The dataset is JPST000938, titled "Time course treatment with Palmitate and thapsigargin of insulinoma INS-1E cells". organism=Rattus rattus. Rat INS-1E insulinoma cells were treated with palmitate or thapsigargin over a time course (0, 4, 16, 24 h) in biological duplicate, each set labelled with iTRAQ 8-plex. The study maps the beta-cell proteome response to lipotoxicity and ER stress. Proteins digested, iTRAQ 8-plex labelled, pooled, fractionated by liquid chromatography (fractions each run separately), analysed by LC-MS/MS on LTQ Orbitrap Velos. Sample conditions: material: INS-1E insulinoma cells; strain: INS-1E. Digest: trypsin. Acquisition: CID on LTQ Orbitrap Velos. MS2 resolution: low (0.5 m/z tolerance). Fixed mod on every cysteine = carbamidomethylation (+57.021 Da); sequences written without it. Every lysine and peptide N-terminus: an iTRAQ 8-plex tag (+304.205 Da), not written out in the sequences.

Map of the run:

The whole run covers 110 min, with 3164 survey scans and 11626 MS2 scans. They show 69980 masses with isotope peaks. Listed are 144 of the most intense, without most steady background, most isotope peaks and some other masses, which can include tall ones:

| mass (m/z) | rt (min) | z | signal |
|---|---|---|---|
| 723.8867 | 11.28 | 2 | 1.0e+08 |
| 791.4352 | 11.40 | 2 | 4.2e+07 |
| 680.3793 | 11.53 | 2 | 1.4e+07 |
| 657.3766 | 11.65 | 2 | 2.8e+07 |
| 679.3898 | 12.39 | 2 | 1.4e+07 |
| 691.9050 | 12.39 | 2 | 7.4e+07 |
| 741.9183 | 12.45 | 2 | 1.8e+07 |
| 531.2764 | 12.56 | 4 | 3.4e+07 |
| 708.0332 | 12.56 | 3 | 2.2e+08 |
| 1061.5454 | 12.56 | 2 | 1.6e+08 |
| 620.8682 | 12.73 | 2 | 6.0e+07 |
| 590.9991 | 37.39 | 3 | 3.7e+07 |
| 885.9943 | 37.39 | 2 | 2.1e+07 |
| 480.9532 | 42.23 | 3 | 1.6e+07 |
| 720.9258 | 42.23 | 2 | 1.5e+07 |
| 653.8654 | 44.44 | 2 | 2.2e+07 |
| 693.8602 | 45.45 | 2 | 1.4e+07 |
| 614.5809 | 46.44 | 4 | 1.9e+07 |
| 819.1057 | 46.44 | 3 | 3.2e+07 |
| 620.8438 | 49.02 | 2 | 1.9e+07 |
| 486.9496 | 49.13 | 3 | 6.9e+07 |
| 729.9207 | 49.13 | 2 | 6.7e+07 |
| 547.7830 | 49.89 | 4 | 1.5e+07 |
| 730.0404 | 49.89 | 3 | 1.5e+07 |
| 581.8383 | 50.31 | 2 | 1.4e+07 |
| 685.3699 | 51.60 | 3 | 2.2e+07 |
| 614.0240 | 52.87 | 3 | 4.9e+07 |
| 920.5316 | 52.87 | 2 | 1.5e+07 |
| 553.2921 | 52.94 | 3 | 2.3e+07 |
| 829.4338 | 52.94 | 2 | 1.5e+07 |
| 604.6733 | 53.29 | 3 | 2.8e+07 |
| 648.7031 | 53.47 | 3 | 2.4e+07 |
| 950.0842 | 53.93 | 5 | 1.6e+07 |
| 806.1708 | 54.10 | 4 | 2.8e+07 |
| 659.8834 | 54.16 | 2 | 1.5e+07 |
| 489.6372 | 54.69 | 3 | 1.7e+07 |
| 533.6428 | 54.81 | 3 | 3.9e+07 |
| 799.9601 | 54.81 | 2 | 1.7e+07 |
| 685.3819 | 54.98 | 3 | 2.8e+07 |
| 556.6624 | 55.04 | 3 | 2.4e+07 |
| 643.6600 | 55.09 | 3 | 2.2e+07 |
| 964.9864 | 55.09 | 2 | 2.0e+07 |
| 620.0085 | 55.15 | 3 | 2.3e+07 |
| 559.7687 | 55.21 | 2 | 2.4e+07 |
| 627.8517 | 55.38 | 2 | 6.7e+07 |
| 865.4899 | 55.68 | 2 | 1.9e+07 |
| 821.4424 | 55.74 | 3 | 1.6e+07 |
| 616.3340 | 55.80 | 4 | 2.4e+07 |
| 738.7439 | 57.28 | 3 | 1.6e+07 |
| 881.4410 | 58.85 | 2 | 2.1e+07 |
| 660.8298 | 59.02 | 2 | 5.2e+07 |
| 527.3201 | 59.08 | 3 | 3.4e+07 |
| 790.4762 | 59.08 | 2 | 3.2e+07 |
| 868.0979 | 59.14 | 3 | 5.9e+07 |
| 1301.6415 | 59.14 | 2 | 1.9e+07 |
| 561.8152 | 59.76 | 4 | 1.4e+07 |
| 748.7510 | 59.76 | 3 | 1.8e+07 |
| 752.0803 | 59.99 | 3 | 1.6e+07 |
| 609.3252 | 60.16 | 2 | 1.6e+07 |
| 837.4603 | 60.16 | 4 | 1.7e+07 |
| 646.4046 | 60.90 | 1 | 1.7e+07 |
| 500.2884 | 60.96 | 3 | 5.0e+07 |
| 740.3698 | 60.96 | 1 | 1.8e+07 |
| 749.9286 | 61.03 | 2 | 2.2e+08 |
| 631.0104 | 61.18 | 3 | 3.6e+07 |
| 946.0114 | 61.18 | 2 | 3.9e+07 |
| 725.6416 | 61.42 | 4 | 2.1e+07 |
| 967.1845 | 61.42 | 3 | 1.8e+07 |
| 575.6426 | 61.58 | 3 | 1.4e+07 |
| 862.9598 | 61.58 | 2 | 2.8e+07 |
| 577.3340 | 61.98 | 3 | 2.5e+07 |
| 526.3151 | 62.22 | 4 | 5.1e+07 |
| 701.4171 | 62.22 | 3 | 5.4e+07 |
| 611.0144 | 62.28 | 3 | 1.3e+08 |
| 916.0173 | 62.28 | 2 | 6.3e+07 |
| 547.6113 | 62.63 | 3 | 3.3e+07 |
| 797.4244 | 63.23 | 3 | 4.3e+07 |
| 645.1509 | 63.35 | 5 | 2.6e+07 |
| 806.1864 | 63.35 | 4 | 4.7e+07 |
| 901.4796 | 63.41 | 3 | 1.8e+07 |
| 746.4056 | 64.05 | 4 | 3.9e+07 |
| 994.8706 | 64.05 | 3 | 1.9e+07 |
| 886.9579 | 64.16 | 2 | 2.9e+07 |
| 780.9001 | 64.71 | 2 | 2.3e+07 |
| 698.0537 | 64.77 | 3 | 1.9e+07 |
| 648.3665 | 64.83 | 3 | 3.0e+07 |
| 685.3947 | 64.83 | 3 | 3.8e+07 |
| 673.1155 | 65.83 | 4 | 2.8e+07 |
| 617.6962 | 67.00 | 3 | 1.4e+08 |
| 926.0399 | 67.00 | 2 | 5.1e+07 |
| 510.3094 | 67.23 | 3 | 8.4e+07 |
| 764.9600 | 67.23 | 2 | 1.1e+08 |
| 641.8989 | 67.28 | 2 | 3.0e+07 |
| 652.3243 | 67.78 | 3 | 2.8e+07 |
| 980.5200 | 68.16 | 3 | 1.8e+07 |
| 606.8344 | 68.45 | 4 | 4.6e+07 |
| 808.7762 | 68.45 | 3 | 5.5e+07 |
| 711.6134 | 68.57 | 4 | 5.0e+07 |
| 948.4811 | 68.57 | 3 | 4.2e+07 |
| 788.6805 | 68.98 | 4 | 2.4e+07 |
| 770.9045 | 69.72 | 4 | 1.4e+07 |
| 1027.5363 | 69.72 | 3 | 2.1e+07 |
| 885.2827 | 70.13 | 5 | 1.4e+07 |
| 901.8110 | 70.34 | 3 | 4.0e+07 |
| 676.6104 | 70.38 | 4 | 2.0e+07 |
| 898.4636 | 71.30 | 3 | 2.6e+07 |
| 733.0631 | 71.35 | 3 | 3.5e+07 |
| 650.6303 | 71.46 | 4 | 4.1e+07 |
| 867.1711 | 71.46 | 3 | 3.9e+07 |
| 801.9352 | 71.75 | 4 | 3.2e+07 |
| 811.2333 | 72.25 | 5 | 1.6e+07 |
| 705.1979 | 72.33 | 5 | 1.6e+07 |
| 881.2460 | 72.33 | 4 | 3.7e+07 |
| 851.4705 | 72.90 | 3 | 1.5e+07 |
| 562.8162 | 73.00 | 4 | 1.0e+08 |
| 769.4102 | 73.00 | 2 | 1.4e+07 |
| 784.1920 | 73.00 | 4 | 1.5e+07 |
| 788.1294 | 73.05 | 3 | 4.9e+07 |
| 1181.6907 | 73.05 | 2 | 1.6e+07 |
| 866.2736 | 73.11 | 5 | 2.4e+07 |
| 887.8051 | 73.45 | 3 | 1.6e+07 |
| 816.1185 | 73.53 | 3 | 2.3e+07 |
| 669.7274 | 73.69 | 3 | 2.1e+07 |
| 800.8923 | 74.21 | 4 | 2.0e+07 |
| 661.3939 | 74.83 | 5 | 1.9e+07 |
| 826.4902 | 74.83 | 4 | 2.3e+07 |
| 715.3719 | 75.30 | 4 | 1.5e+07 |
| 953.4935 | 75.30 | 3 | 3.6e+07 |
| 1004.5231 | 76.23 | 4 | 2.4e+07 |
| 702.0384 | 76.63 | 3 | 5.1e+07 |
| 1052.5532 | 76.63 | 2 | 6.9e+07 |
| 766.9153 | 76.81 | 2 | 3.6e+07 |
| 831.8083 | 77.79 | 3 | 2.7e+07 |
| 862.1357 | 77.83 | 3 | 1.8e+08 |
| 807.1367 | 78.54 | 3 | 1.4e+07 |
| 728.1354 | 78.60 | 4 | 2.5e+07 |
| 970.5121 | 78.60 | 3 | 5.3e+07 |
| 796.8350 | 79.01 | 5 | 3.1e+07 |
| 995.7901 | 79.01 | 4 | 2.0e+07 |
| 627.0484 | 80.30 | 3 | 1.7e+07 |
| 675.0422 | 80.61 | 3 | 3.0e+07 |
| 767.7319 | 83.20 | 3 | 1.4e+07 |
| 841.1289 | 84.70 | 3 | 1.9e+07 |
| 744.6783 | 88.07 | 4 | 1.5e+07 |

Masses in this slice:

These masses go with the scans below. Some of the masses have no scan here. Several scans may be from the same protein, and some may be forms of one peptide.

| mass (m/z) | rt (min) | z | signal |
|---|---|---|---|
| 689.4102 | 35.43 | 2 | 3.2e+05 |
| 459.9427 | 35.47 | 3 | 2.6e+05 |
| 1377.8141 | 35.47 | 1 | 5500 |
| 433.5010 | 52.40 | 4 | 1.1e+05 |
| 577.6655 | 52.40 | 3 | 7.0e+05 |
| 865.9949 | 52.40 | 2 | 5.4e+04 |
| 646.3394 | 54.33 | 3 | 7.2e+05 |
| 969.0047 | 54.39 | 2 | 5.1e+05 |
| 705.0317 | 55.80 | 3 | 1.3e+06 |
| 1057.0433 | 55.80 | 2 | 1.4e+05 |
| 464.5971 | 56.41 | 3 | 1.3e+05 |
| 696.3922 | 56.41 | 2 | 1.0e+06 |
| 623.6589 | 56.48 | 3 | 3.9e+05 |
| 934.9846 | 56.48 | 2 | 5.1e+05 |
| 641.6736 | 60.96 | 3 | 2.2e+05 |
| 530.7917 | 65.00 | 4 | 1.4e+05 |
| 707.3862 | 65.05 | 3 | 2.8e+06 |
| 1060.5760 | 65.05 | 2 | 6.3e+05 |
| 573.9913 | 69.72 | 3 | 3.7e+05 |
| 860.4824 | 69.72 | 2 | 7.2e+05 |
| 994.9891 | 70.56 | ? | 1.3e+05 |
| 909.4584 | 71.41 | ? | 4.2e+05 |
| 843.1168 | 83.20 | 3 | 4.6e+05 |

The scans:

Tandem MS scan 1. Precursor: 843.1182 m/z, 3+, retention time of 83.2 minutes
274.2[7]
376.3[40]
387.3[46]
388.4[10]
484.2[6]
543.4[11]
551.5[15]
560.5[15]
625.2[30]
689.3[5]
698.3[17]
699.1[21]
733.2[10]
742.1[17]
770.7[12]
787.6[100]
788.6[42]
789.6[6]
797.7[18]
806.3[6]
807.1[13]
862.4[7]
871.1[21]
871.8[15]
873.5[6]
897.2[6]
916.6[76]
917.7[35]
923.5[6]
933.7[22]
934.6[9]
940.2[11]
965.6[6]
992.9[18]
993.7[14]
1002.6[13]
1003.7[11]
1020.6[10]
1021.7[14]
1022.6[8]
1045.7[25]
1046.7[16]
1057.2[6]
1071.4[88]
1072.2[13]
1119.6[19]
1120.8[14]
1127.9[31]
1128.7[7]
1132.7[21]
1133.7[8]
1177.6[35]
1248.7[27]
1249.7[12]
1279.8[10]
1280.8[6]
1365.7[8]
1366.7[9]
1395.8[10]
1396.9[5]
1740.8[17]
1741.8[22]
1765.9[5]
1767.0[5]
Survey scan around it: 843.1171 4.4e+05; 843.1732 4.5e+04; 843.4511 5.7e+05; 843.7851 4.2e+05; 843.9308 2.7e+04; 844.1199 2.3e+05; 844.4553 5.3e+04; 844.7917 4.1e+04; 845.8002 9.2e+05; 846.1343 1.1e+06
Candidate sequences:
#1 AHSVAAMFCTWAPHLRVLR (confidence 0.98)
Assigned peaks: 376.3: b1, 387.3: y3, 388.4: y3 M+1, 543.4: y4, 560.5: b8++, 625.2: y10++, 873.5: y7-NH3, 992.9: b15++, 1071.4: b16++, 1119.6: b8, 1177.6: b18++, 1248.7: y10, 1249.7: y10 M+1

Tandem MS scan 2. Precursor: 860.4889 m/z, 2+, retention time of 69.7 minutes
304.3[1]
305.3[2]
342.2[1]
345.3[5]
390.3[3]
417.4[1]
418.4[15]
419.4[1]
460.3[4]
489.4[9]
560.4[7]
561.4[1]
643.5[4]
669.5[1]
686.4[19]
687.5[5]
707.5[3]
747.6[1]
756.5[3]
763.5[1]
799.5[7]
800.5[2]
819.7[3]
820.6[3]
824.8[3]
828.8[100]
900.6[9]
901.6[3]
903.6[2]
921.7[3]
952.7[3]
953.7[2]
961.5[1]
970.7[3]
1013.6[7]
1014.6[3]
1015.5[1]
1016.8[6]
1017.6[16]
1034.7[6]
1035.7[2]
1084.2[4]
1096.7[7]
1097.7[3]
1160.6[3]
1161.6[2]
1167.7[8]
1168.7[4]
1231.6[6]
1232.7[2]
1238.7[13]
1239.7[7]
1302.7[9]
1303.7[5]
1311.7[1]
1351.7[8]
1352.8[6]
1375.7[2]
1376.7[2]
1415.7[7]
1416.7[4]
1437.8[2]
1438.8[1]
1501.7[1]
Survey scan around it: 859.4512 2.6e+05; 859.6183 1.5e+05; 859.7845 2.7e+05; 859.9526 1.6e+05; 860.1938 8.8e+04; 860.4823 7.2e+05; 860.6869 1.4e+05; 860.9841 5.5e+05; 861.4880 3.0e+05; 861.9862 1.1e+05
Candidate sequences:
#1 LAAM[+15.9949]LTLPEDVAR (confidence 0.90)
Assigned peaks: 345.3: y3, 390.3: a1, 418.4: b1, 419.4: b1 M+1, 460.3: y4, 489.4: b2, 560.4: b3, 561.4: b3 M+1, 686.4: y6, 687.5: y6 M+1, 707.5: b4, 799.5: y7, 800.5: y7 M+1, 820.6: b5, 900.6: y8, 901.6: y8 M+1, 903.6: b6-H2O, 921.7: b6, 1013.6: y9, 1014.6: y9 M+1, 1016.8: b7-H2O, 1034.7: b7, 1035.7: b7 M+1, 1160.6: y10, 1161.6: y10 M+1, 1231.6: y11, 1232.7: y11 M+1, 1302.7: y12, 1303.7: y12 M+1, 1375.7: b10, 1376.7: b10 M+1

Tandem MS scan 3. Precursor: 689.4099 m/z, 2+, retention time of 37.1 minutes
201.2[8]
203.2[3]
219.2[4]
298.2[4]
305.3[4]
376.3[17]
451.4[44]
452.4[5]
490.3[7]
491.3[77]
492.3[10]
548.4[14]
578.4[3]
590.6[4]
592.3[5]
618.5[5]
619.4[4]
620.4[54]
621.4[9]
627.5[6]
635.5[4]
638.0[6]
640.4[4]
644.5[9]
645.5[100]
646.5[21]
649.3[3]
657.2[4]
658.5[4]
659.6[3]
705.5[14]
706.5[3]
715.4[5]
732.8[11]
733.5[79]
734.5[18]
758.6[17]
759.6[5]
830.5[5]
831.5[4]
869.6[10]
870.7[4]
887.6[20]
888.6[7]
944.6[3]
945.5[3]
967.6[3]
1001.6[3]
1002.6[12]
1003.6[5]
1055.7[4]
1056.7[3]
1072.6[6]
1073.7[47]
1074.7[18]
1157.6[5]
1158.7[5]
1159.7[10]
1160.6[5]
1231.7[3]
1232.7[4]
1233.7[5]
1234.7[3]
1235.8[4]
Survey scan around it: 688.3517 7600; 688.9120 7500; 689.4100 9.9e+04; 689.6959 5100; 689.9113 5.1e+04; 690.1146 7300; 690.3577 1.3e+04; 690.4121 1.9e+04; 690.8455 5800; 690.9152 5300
Candidate sequences:
#1 ADELPPK (confidence 0.99)
Assigned peaks: 376.3: b1, 451.4: y1, 452.4: y1 M+1, 491.3: b2, 492.3: b2 M+1, 548.4: y2, 592.3: a3, 620.4: b3, 621.4: b3 M+1, 627.5: y3-H2O, 645.5: y3, 646.5: y3 M+1, 705.5: a4, 715.4: b4-H2O, 733.5: b4, 734.5: b4 M+1, 758.6: y4, 759.6: y4 M+1, 830.5: b5, 869.6: y5-H2O, 870.7: y5-H2O M+1, 887.6: y5, 888.6: y5 M+1, 1002.6: y6, 1003.6: y6 M+1

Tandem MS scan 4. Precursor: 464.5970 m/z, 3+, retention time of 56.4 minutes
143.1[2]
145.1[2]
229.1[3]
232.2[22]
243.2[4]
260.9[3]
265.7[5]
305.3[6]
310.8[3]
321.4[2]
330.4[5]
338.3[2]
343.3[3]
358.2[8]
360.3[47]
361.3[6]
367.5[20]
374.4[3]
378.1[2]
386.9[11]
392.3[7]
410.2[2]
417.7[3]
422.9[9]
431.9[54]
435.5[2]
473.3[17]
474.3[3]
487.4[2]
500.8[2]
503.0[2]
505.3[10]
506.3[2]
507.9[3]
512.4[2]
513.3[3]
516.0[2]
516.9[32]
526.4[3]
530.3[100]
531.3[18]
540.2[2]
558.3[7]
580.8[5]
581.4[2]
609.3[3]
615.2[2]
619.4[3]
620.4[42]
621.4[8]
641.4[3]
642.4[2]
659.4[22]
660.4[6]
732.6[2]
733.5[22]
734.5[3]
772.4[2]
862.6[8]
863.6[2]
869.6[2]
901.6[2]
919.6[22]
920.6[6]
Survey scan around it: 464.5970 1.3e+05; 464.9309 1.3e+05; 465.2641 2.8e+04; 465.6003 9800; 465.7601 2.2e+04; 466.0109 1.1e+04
Candidate sequences:
#1 SLDLEGLQGR (confidence 0.99)
Assigned peaks: 232.2: y2, 265.7: y5++, 330.4: y6++, 360.3: y3, 361.3: y3 M+1, 367.5: b4++, 386.9: y7++, 392.3: b1, 422.9: b5-H2O++, 431.9: b5++, 473.3: y4, 474.3: y4 M+1, 487.4: b2-H2O, 500.8: y9++, 505.3: b2, 506.3: b2 M+1, 513.3: y5-NH3, 516.9: b7++, 530.3: y5, 531.3: y5 M+1, 620.4: b3, 621.4: b3 M+1, 641.4: y6-H2O, 642.4: y6-H2O M+1, 659.4: y6, 660.4: y6 M+1, 733.5: b4, 734.5: b4 M+1, 772.4: y7, 862.6: b5, 863.6: b5 M+1, 919.6: b6, 920.6: b6 M+1

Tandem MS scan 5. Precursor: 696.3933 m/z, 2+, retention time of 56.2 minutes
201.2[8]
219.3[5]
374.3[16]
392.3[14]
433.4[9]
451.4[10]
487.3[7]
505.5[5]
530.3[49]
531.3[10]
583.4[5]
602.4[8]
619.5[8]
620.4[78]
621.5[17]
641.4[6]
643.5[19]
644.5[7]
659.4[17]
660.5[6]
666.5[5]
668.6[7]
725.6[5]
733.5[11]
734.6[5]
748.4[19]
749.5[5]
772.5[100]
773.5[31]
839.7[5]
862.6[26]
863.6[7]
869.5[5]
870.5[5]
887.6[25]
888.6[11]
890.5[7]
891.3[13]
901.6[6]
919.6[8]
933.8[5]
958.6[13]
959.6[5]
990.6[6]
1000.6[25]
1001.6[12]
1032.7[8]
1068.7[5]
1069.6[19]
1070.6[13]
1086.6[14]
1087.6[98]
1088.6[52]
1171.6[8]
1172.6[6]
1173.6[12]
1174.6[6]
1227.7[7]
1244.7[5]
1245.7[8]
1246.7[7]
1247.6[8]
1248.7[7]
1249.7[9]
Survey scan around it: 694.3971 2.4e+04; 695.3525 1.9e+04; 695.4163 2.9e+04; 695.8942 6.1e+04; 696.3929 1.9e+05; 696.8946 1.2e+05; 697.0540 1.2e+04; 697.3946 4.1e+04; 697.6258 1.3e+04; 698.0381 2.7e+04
The same neutral mass as scan 4, at another charge and at about the same time. Recurring here: scan 4's b2, b3, b4, b5, b6, y5, y6 and y7.
Candidate sequences:
#1 SLDLEGLQGR (confidence 0.99)
Assigned peaks: 392.3: b1, 487.3: b2-H2O, 505.5: b2, 530.3: y5, 531.3: y5 M+1, 602.4: b3-H2O, 620.4: b3, 621.5: b3 M+1, 641.4: y6-H2O, 659.4: y6, 660.5: y6 M+1, 733.5: b4, 734.6: b4 M+1, 772.5: y7, 773.5: y7 M+1, 862.6: b5, 863.6: b5 M+1, 869.5: y8-H2O, 870.5: y8-NH3, 887.6: y8, 888.6: y8 M+1, 901.6: b6-H2O, 919.6: b6, 1000.6: y9, 1001.6: y9 M+1, 1032.7: b7

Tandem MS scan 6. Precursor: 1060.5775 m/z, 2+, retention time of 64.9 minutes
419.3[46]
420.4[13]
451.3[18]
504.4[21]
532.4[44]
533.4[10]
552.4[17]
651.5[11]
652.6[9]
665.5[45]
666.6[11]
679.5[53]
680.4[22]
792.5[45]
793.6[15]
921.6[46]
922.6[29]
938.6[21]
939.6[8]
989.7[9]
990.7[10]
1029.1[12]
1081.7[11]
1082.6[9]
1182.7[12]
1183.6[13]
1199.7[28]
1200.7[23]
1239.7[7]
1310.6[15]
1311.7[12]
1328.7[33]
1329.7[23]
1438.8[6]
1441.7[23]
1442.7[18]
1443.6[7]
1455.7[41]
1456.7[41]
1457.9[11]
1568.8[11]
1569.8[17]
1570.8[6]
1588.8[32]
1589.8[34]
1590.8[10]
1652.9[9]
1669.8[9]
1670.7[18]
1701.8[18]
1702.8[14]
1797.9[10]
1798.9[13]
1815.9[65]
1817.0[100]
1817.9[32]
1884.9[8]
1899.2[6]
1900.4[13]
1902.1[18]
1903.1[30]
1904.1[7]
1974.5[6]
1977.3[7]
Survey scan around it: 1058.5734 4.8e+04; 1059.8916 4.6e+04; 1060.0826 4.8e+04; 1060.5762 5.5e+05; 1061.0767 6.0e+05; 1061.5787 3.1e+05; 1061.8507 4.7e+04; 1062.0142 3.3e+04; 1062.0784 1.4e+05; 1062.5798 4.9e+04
Candidate sequences:
#1 NIFIECTGTDLTK (confidence 0.99)
Assigned peaks: 419.3: b1, 420.4: b1 M+1, 451.3: y1, 504.4: a2, 532.4: b2, 533.4: b2 M+1, 552.4: y2, 651.5: a3, 665.5: y3, 666.6: y3 M+1, 679.5: b3, 680.4: b3 M+1, 792.5: b4, 793.6: b4 M+1, 921.6: b5, 922.6: b5 M+1, 938.6: y6, 939.6: y6 M+1, 1081.7: b6, 1082.6: b6 M+1, 1182.7: b7, 1199.7: y8, 1200.7: y8 M+1, 1239.7: b8, 1310.6: y9-H2O, 1311.7: y9-H2O M+1, 1328.7: y9, 1329.7: y9 M+1, 1438.8: b10-NH3, 1441.7: y10, 1442.7: y10 M+1, 1455.7: b10, 1456.7: b10 M+1, 1568.8: b11, 1588.8: y11, 1589.8: y11 M+1, 1652.9: b12-NH3, 1669.8: b12, 1701.8: y12, 1702.8: y12 M+1

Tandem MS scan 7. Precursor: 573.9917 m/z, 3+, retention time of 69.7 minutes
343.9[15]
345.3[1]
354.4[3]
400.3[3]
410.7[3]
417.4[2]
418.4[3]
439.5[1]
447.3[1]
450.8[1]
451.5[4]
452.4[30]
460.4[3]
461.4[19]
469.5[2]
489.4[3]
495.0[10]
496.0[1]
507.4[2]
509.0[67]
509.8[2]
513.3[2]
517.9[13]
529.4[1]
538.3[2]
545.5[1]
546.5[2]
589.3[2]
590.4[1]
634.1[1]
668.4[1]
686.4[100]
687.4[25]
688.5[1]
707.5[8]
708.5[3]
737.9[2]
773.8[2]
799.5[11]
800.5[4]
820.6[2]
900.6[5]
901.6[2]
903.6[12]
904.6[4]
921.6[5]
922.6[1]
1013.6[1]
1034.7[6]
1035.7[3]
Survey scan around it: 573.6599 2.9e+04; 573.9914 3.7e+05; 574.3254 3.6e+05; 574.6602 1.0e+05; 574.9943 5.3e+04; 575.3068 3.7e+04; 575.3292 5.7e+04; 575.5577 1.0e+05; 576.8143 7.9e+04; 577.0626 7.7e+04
Same neutral mass as scan 2, at another charge and at about the same time. Shared peaks include that scan's b5, b6, b7, y4, y6, y7, y8 and y9.
Candidate sequences:
#1 LAAM[+15.9949]LTLPEDVAR (confidence 0.99)
Assigned peaks: 343.9: y6++, 400.3: y7++, 418.4: b1, 452.4: b6-H2O++, 460.4: y4, 461.4: a2 or b6++, 489.4: b2, 507.4: y9++, 509.0: b7-H2O++, 517.9: b7++, 589.3: y5, 686.4: y6, 687.4: y6 M+1, 707.5: b4, 708.5: b4 M+1, 799.5: y7, 800.5: y7 M+1, 820.6: b5, 900.6: y8, 901.6: y8 M+1, 903.6: b6-H2O, 904.6: b6-H2O M+1, 921.6: b6, 922.6: b6 M+1, 1013.6: y9, 1034.7: b7, 1035.7: b7 M+1

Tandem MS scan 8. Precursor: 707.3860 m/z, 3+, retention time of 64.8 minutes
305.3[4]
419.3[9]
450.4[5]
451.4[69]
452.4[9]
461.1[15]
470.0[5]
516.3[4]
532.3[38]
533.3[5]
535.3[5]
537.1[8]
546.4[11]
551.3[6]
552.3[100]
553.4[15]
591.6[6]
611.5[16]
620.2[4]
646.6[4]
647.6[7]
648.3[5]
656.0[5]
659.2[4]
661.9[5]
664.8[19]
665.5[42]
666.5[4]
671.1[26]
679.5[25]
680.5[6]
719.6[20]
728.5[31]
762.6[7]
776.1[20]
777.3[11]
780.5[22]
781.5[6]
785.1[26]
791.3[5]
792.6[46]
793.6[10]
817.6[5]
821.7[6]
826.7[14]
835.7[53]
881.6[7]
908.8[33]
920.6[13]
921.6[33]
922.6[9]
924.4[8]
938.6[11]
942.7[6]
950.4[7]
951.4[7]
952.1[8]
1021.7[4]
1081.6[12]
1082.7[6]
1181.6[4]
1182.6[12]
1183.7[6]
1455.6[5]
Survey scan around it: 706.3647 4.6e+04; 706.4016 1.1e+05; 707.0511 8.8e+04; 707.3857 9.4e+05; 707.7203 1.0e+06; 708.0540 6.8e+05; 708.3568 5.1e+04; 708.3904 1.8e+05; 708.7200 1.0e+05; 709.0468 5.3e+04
Same neutral mass as scan 6, in a different charge state and at about the same time. The peaks in common include scan 6's b5, b6, b7, b10, y1, y2, y3 and y6.
Candidate sequences:
#1 NIFIECTGTDLTK (confidence 0.99)
Assigned peaks: 419.3: b1, 451.4: y1, 452.4: y1 M+1, 470.0: y6++, 532.3: b2, 533.3: b2 M+1, 552.3: y2, 553.4: y2 M+1, 611.5: b8-H2O++, 647.6: y3-H2O, 656.0: y9-H2O++, 661.9: b9-H2O++, 664.8: y9++, 665.5: y3, 666.5: y3 M+1, 671.1: b9++, 679.5: b3, 680.5: b3 M+1, 719.6: b10-H2O++, 728.5: b10++, 762.6: y4-H2O, 776.1: b11-H2O++, 780.5: y4, 781.5: y4 M+1, 785.1: b11++, 792.6: b4, 793.6: b4 M+1, 826.7: b12-H2O++, 835.7: b12++, 881.6: y5, 921.6: b5, 922.6: b5 M+1, 938.6: y6, 1021.7: y7-H2O, 1081.6: b6, 1082.7: b6 M+1, 1181.6: y8-H2O, 1182.6: b7, 1183.7: b7 M+1, 1455.6: b10

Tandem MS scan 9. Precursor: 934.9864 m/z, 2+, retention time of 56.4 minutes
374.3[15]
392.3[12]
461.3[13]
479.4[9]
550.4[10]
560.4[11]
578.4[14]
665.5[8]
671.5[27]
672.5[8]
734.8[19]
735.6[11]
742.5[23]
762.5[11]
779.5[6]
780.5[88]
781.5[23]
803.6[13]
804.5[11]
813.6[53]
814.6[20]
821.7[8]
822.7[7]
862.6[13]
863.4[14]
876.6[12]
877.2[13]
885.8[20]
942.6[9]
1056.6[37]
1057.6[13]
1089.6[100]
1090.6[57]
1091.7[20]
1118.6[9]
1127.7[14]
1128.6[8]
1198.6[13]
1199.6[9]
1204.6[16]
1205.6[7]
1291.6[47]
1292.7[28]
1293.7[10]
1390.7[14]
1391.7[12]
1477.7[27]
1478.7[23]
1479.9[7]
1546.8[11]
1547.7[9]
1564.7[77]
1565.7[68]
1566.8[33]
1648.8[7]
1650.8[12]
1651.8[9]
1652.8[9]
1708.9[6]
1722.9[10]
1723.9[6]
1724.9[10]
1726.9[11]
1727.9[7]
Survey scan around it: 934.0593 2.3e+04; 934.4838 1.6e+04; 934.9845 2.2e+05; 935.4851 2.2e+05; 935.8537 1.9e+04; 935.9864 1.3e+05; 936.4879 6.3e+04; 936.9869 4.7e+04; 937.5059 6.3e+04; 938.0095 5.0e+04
Candidate sequences:
#1 SSVSDFEAAGGRPSVV (confidence 0.99)
Assigned peaks: 392.3: b1, 461.3: b2-H2O, 479.4: b2, 550.4: a3, 560.4: b3-H2O, 578.4: b3, 665.5: b4, 671.5: y7, 672.5: y7 M+1, 742.5: y8, 762.5: b5-H2O, 780.5: b5, 781.5: b5 M+1, 813.6: y9, 814.6: y9 M+1, 876.6: b15++, 942.6: y10, 1056.6: b7, 1057.6: b7 M+1, 1089.6: y11, 1090.6: y11 M+1, 1127.7: b8, 1128.6: b8 M+1, 1198.6: b9, 1199.6: b9 M+1, 1204.6: y12, 1205.6: y12 M+1, 1291.6: y13, 1292.7: y13 M+1, 1390.7: y14, 1391.7: y14 M+1, 1477.7: y15, 1478.7: y15 M+1

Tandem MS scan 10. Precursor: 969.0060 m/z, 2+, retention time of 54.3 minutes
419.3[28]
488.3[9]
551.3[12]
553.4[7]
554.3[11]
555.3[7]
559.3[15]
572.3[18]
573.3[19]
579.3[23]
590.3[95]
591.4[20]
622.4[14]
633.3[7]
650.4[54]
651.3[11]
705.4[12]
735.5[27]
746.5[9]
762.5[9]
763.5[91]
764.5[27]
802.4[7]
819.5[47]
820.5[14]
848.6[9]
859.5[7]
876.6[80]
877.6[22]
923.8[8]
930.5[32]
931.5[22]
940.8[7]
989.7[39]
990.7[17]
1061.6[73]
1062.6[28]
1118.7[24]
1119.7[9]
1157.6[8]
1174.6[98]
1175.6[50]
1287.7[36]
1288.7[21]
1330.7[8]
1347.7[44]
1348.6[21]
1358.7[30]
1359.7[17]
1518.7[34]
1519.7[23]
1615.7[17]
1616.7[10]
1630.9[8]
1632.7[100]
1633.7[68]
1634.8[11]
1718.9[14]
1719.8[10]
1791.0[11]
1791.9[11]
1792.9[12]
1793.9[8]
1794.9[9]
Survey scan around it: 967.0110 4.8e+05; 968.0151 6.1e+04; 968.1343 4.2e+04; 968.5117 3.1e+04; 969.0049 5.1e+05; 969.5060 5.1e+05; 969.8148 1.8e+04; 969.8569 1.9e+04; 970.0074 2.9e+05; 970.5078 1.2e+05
Candidate sequences:
#1 NCAILIENDQSISR (confidence 0.99)
Assigned peaks: 419.3: b1, 551.3: a2, 572.3: y5-H2O, 573.3: y5-NH3, 579.3: b2, 590.3: y5, 591.4: y5 M+1, 622.4: a3, 633.3: b3-NH3, 650.4: b3, 651.3: b3 M+1, 705.4: y6, 735.5: a4, 746.5: b4-NH3, 763.5: b4, 764.5: b4 M+1, 802.4: y7-NH3, 819.5: y7, 820.5: y7 M+1, 848.6: a5, 859.5: b5-NH3, 876.6: b5, 877.6: b5 M+1, 989.7: b6, 990.7: b6 M+1, 1061.6: y9, 1062.6: y9 M+1, 1118.7: b7, 1119.7: b7 M+1, 1157.6: y10-NH3, 1174.6: y10, 1175.6: y10 M+1, 1287.7: y11, 1288.7: y11 M+1, 1330.7: b9-NH3, 1347.7: b9, 1348.6: b9 M+1, 1358.7: y12, 1359.7: y12 M+1, 1518.7: y13, 1519.7: y13 M+1

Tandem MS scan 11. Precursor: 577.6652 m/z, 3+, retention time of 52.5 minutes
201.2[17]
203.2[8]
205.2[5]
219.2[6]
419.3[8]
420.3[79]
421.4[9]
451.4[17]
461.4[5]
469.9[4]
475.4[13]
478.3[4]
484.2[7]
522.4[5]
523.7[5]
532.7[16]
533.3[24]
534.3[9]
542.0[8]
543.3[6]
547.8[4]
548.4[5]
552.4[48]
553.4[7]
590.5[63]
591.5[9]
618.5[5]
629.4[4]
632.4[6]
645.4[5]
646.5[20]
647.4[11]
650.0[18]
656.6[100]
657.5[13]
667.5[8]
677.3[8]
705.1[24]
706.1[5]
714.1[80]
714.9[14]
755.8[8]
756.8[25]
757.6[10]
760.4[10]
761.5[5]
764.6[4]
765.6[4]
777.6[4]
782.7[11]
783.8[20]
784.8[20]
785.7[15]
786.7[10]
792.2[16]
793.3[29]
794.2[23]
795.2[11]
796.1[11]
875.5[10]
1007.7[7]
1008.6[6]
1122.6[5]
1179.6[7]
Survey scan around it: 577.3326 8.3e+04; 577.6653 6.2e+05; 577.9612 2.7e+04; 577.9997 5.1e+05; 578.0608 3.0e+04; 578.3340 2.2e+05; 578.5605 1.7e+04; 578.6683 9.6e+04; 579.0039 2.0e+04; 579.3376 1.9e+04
Candidate sequences:
#1 DLLFRDDTK (confidence 0.99)
Assigned peaks: 420.3: b1, 421.4: b1 M+1, 451.4: y1, 469.9: y5++, 475.4: b5++, 532.7: b6++, 533.3: b2, 534.3: b2 M+1, 543.3: y6++, 552.4: y2, 553.4: y2 M+1, 590.5: b7++, 618.5: a3, 646.5: b3, 656.6: y8++, 667.5: y3, 1179.6: b7

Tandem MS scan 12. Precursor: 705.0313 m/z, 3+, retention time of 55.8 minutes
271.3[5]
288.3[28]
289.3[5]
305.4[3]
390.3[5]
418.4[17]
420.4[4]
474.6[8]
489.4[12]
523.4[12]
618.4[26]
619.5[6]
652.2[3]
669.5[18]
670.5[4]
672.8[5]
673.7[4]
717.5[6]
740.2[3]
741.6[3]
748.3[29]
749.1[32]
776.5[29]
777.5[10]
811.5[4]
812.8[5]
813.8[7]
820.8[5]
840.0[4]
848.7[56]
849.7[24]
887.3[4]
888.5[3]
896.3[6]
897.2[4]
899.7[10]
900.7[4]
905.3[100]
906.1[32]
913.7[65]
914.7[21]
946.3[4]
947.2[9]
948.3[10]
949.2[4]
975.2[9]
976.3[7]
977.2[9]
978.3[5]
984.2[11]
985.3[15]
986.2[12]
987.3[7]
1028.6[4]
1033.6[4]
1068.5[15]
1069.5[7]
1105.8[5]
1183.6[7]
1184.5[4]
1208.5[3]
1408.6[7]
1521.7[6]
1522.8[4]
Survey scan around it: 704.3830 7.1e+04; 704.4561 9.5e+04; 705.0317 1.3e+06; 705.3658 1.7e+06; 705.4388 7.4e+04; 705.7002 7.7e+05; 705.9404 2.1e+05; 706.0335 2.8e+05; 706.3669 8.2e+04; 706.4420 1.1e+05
Candidate sequences:
#1 LAEVGRDYESSQGEIR (confidence 0.99)
Assigned peaks: 271.3: y2-NH3, 288.3: y2, 390.3: a1, 418.4: b1, 489.4: b2, 523.4: b7++, 618.4: b3, 619.5: b3 M+1, 669.5: b9++, 717.5: b4, 748.3: y13++, 776.5: y7, 777.5: y7 M+1, 811.5: b12-H2O++, 848.7: y15++, 913.7: b14++, 1028.6: b7-NH3, 1068.5: y9, 1069.5: y9 M+1, 1183.6: y10, 1184.5: y10 M+1

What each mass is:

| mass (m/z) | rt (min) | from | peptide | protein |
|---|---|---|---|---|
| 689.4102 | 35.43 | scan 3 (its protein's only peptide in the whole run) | ADELPPK | Prrc2a (rests on one peptide) |
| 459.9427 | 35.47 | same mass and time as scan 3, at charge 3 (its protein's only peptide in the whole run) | ADELPPK | Prrc2a (rests on one peptide) |
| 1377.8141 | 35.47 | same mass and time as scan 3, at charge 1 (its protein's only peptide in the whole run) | ADELPPK | Prrc2a (rests on one peptide) |
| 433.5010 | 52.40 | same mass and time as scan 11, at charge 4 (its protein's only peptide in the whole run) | DLLFRDDTK | TF of Bos taurus, a contaminant (rests on one peptide) |
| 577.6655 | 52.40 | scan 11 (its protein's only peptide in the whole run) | DLLFRDDTK | TF of Bos taurus, a contaminant (rests on one peptide) |
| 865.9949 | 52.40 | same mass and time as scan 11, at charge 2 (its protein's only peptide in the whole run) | DLLFRDDTK | TF of Bos taurus, a contaminant (rests on one peptide) |
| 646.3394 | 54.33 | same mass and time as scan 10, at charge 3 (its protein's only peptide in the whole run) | NCAILIENDQSISR | Nbn (rests on one peptide) |
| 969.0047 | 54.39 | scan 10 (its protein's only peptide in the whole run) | NCAILIENDQSISR | Nbn (rests on one peptide) |
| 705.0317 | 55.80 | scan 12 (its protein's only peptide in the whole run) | LAEVGRDYESSQGEIR | Uaca (rests on one peptide) |
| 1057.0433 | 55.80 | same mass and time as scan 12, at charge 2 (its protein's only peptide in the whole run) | LAEVGRDYESSQGEIR | Uaca (rests on one peptide) |
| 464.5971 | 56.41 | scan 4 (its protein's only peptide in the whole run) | SLDLEGLQGR | Brat1 (rests on one peptide) |
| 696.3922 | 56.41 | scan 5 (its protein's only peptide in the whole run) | SLDLEGLQGR | Brat1 (rests on one peptide) |
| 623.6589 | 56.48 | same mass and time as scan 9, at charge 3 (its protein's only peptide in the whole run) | SSVSDFEAAGGRPSVV | Prr5 (rests on one peptide) |
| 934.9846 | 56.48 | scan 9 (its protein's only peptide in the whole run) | SSVSDFEAAGGRPSVV | Prr5 (rests on one peptide) |
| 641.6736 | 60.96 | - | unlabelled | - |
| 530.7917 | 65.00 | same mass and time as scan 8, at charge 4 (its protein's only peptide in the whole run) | NIFIECTGTDLTK | Farsb (rests on one peptide) |
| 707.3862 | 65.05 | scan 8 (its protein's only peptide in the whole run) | NIFIECTGTDLTK | Farsb (rests on one peptide) |
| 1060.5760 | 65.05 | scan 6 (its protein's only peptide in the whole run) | NIFIECTGTDLTK | Farsb (rests on one peptide) |
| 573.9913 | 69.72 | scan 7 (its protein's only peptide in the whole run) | LAAM[+15.9949]LTLPEDVAR | Pdp2 (rests on one peptide) |
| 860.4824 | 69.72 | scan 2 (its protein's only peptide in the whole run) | LAAM[+15.9949]LTLPEDVAR | Pdp2 (rests on one peptide) |
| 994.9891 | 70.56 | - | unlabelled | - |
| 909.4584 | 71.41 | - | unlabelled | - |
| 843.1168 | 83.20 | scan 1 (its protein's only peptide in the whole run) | AHSVAAMFCTWAPHLRVLR | RCG38529 (A6KMD6) (rests on one peptide) |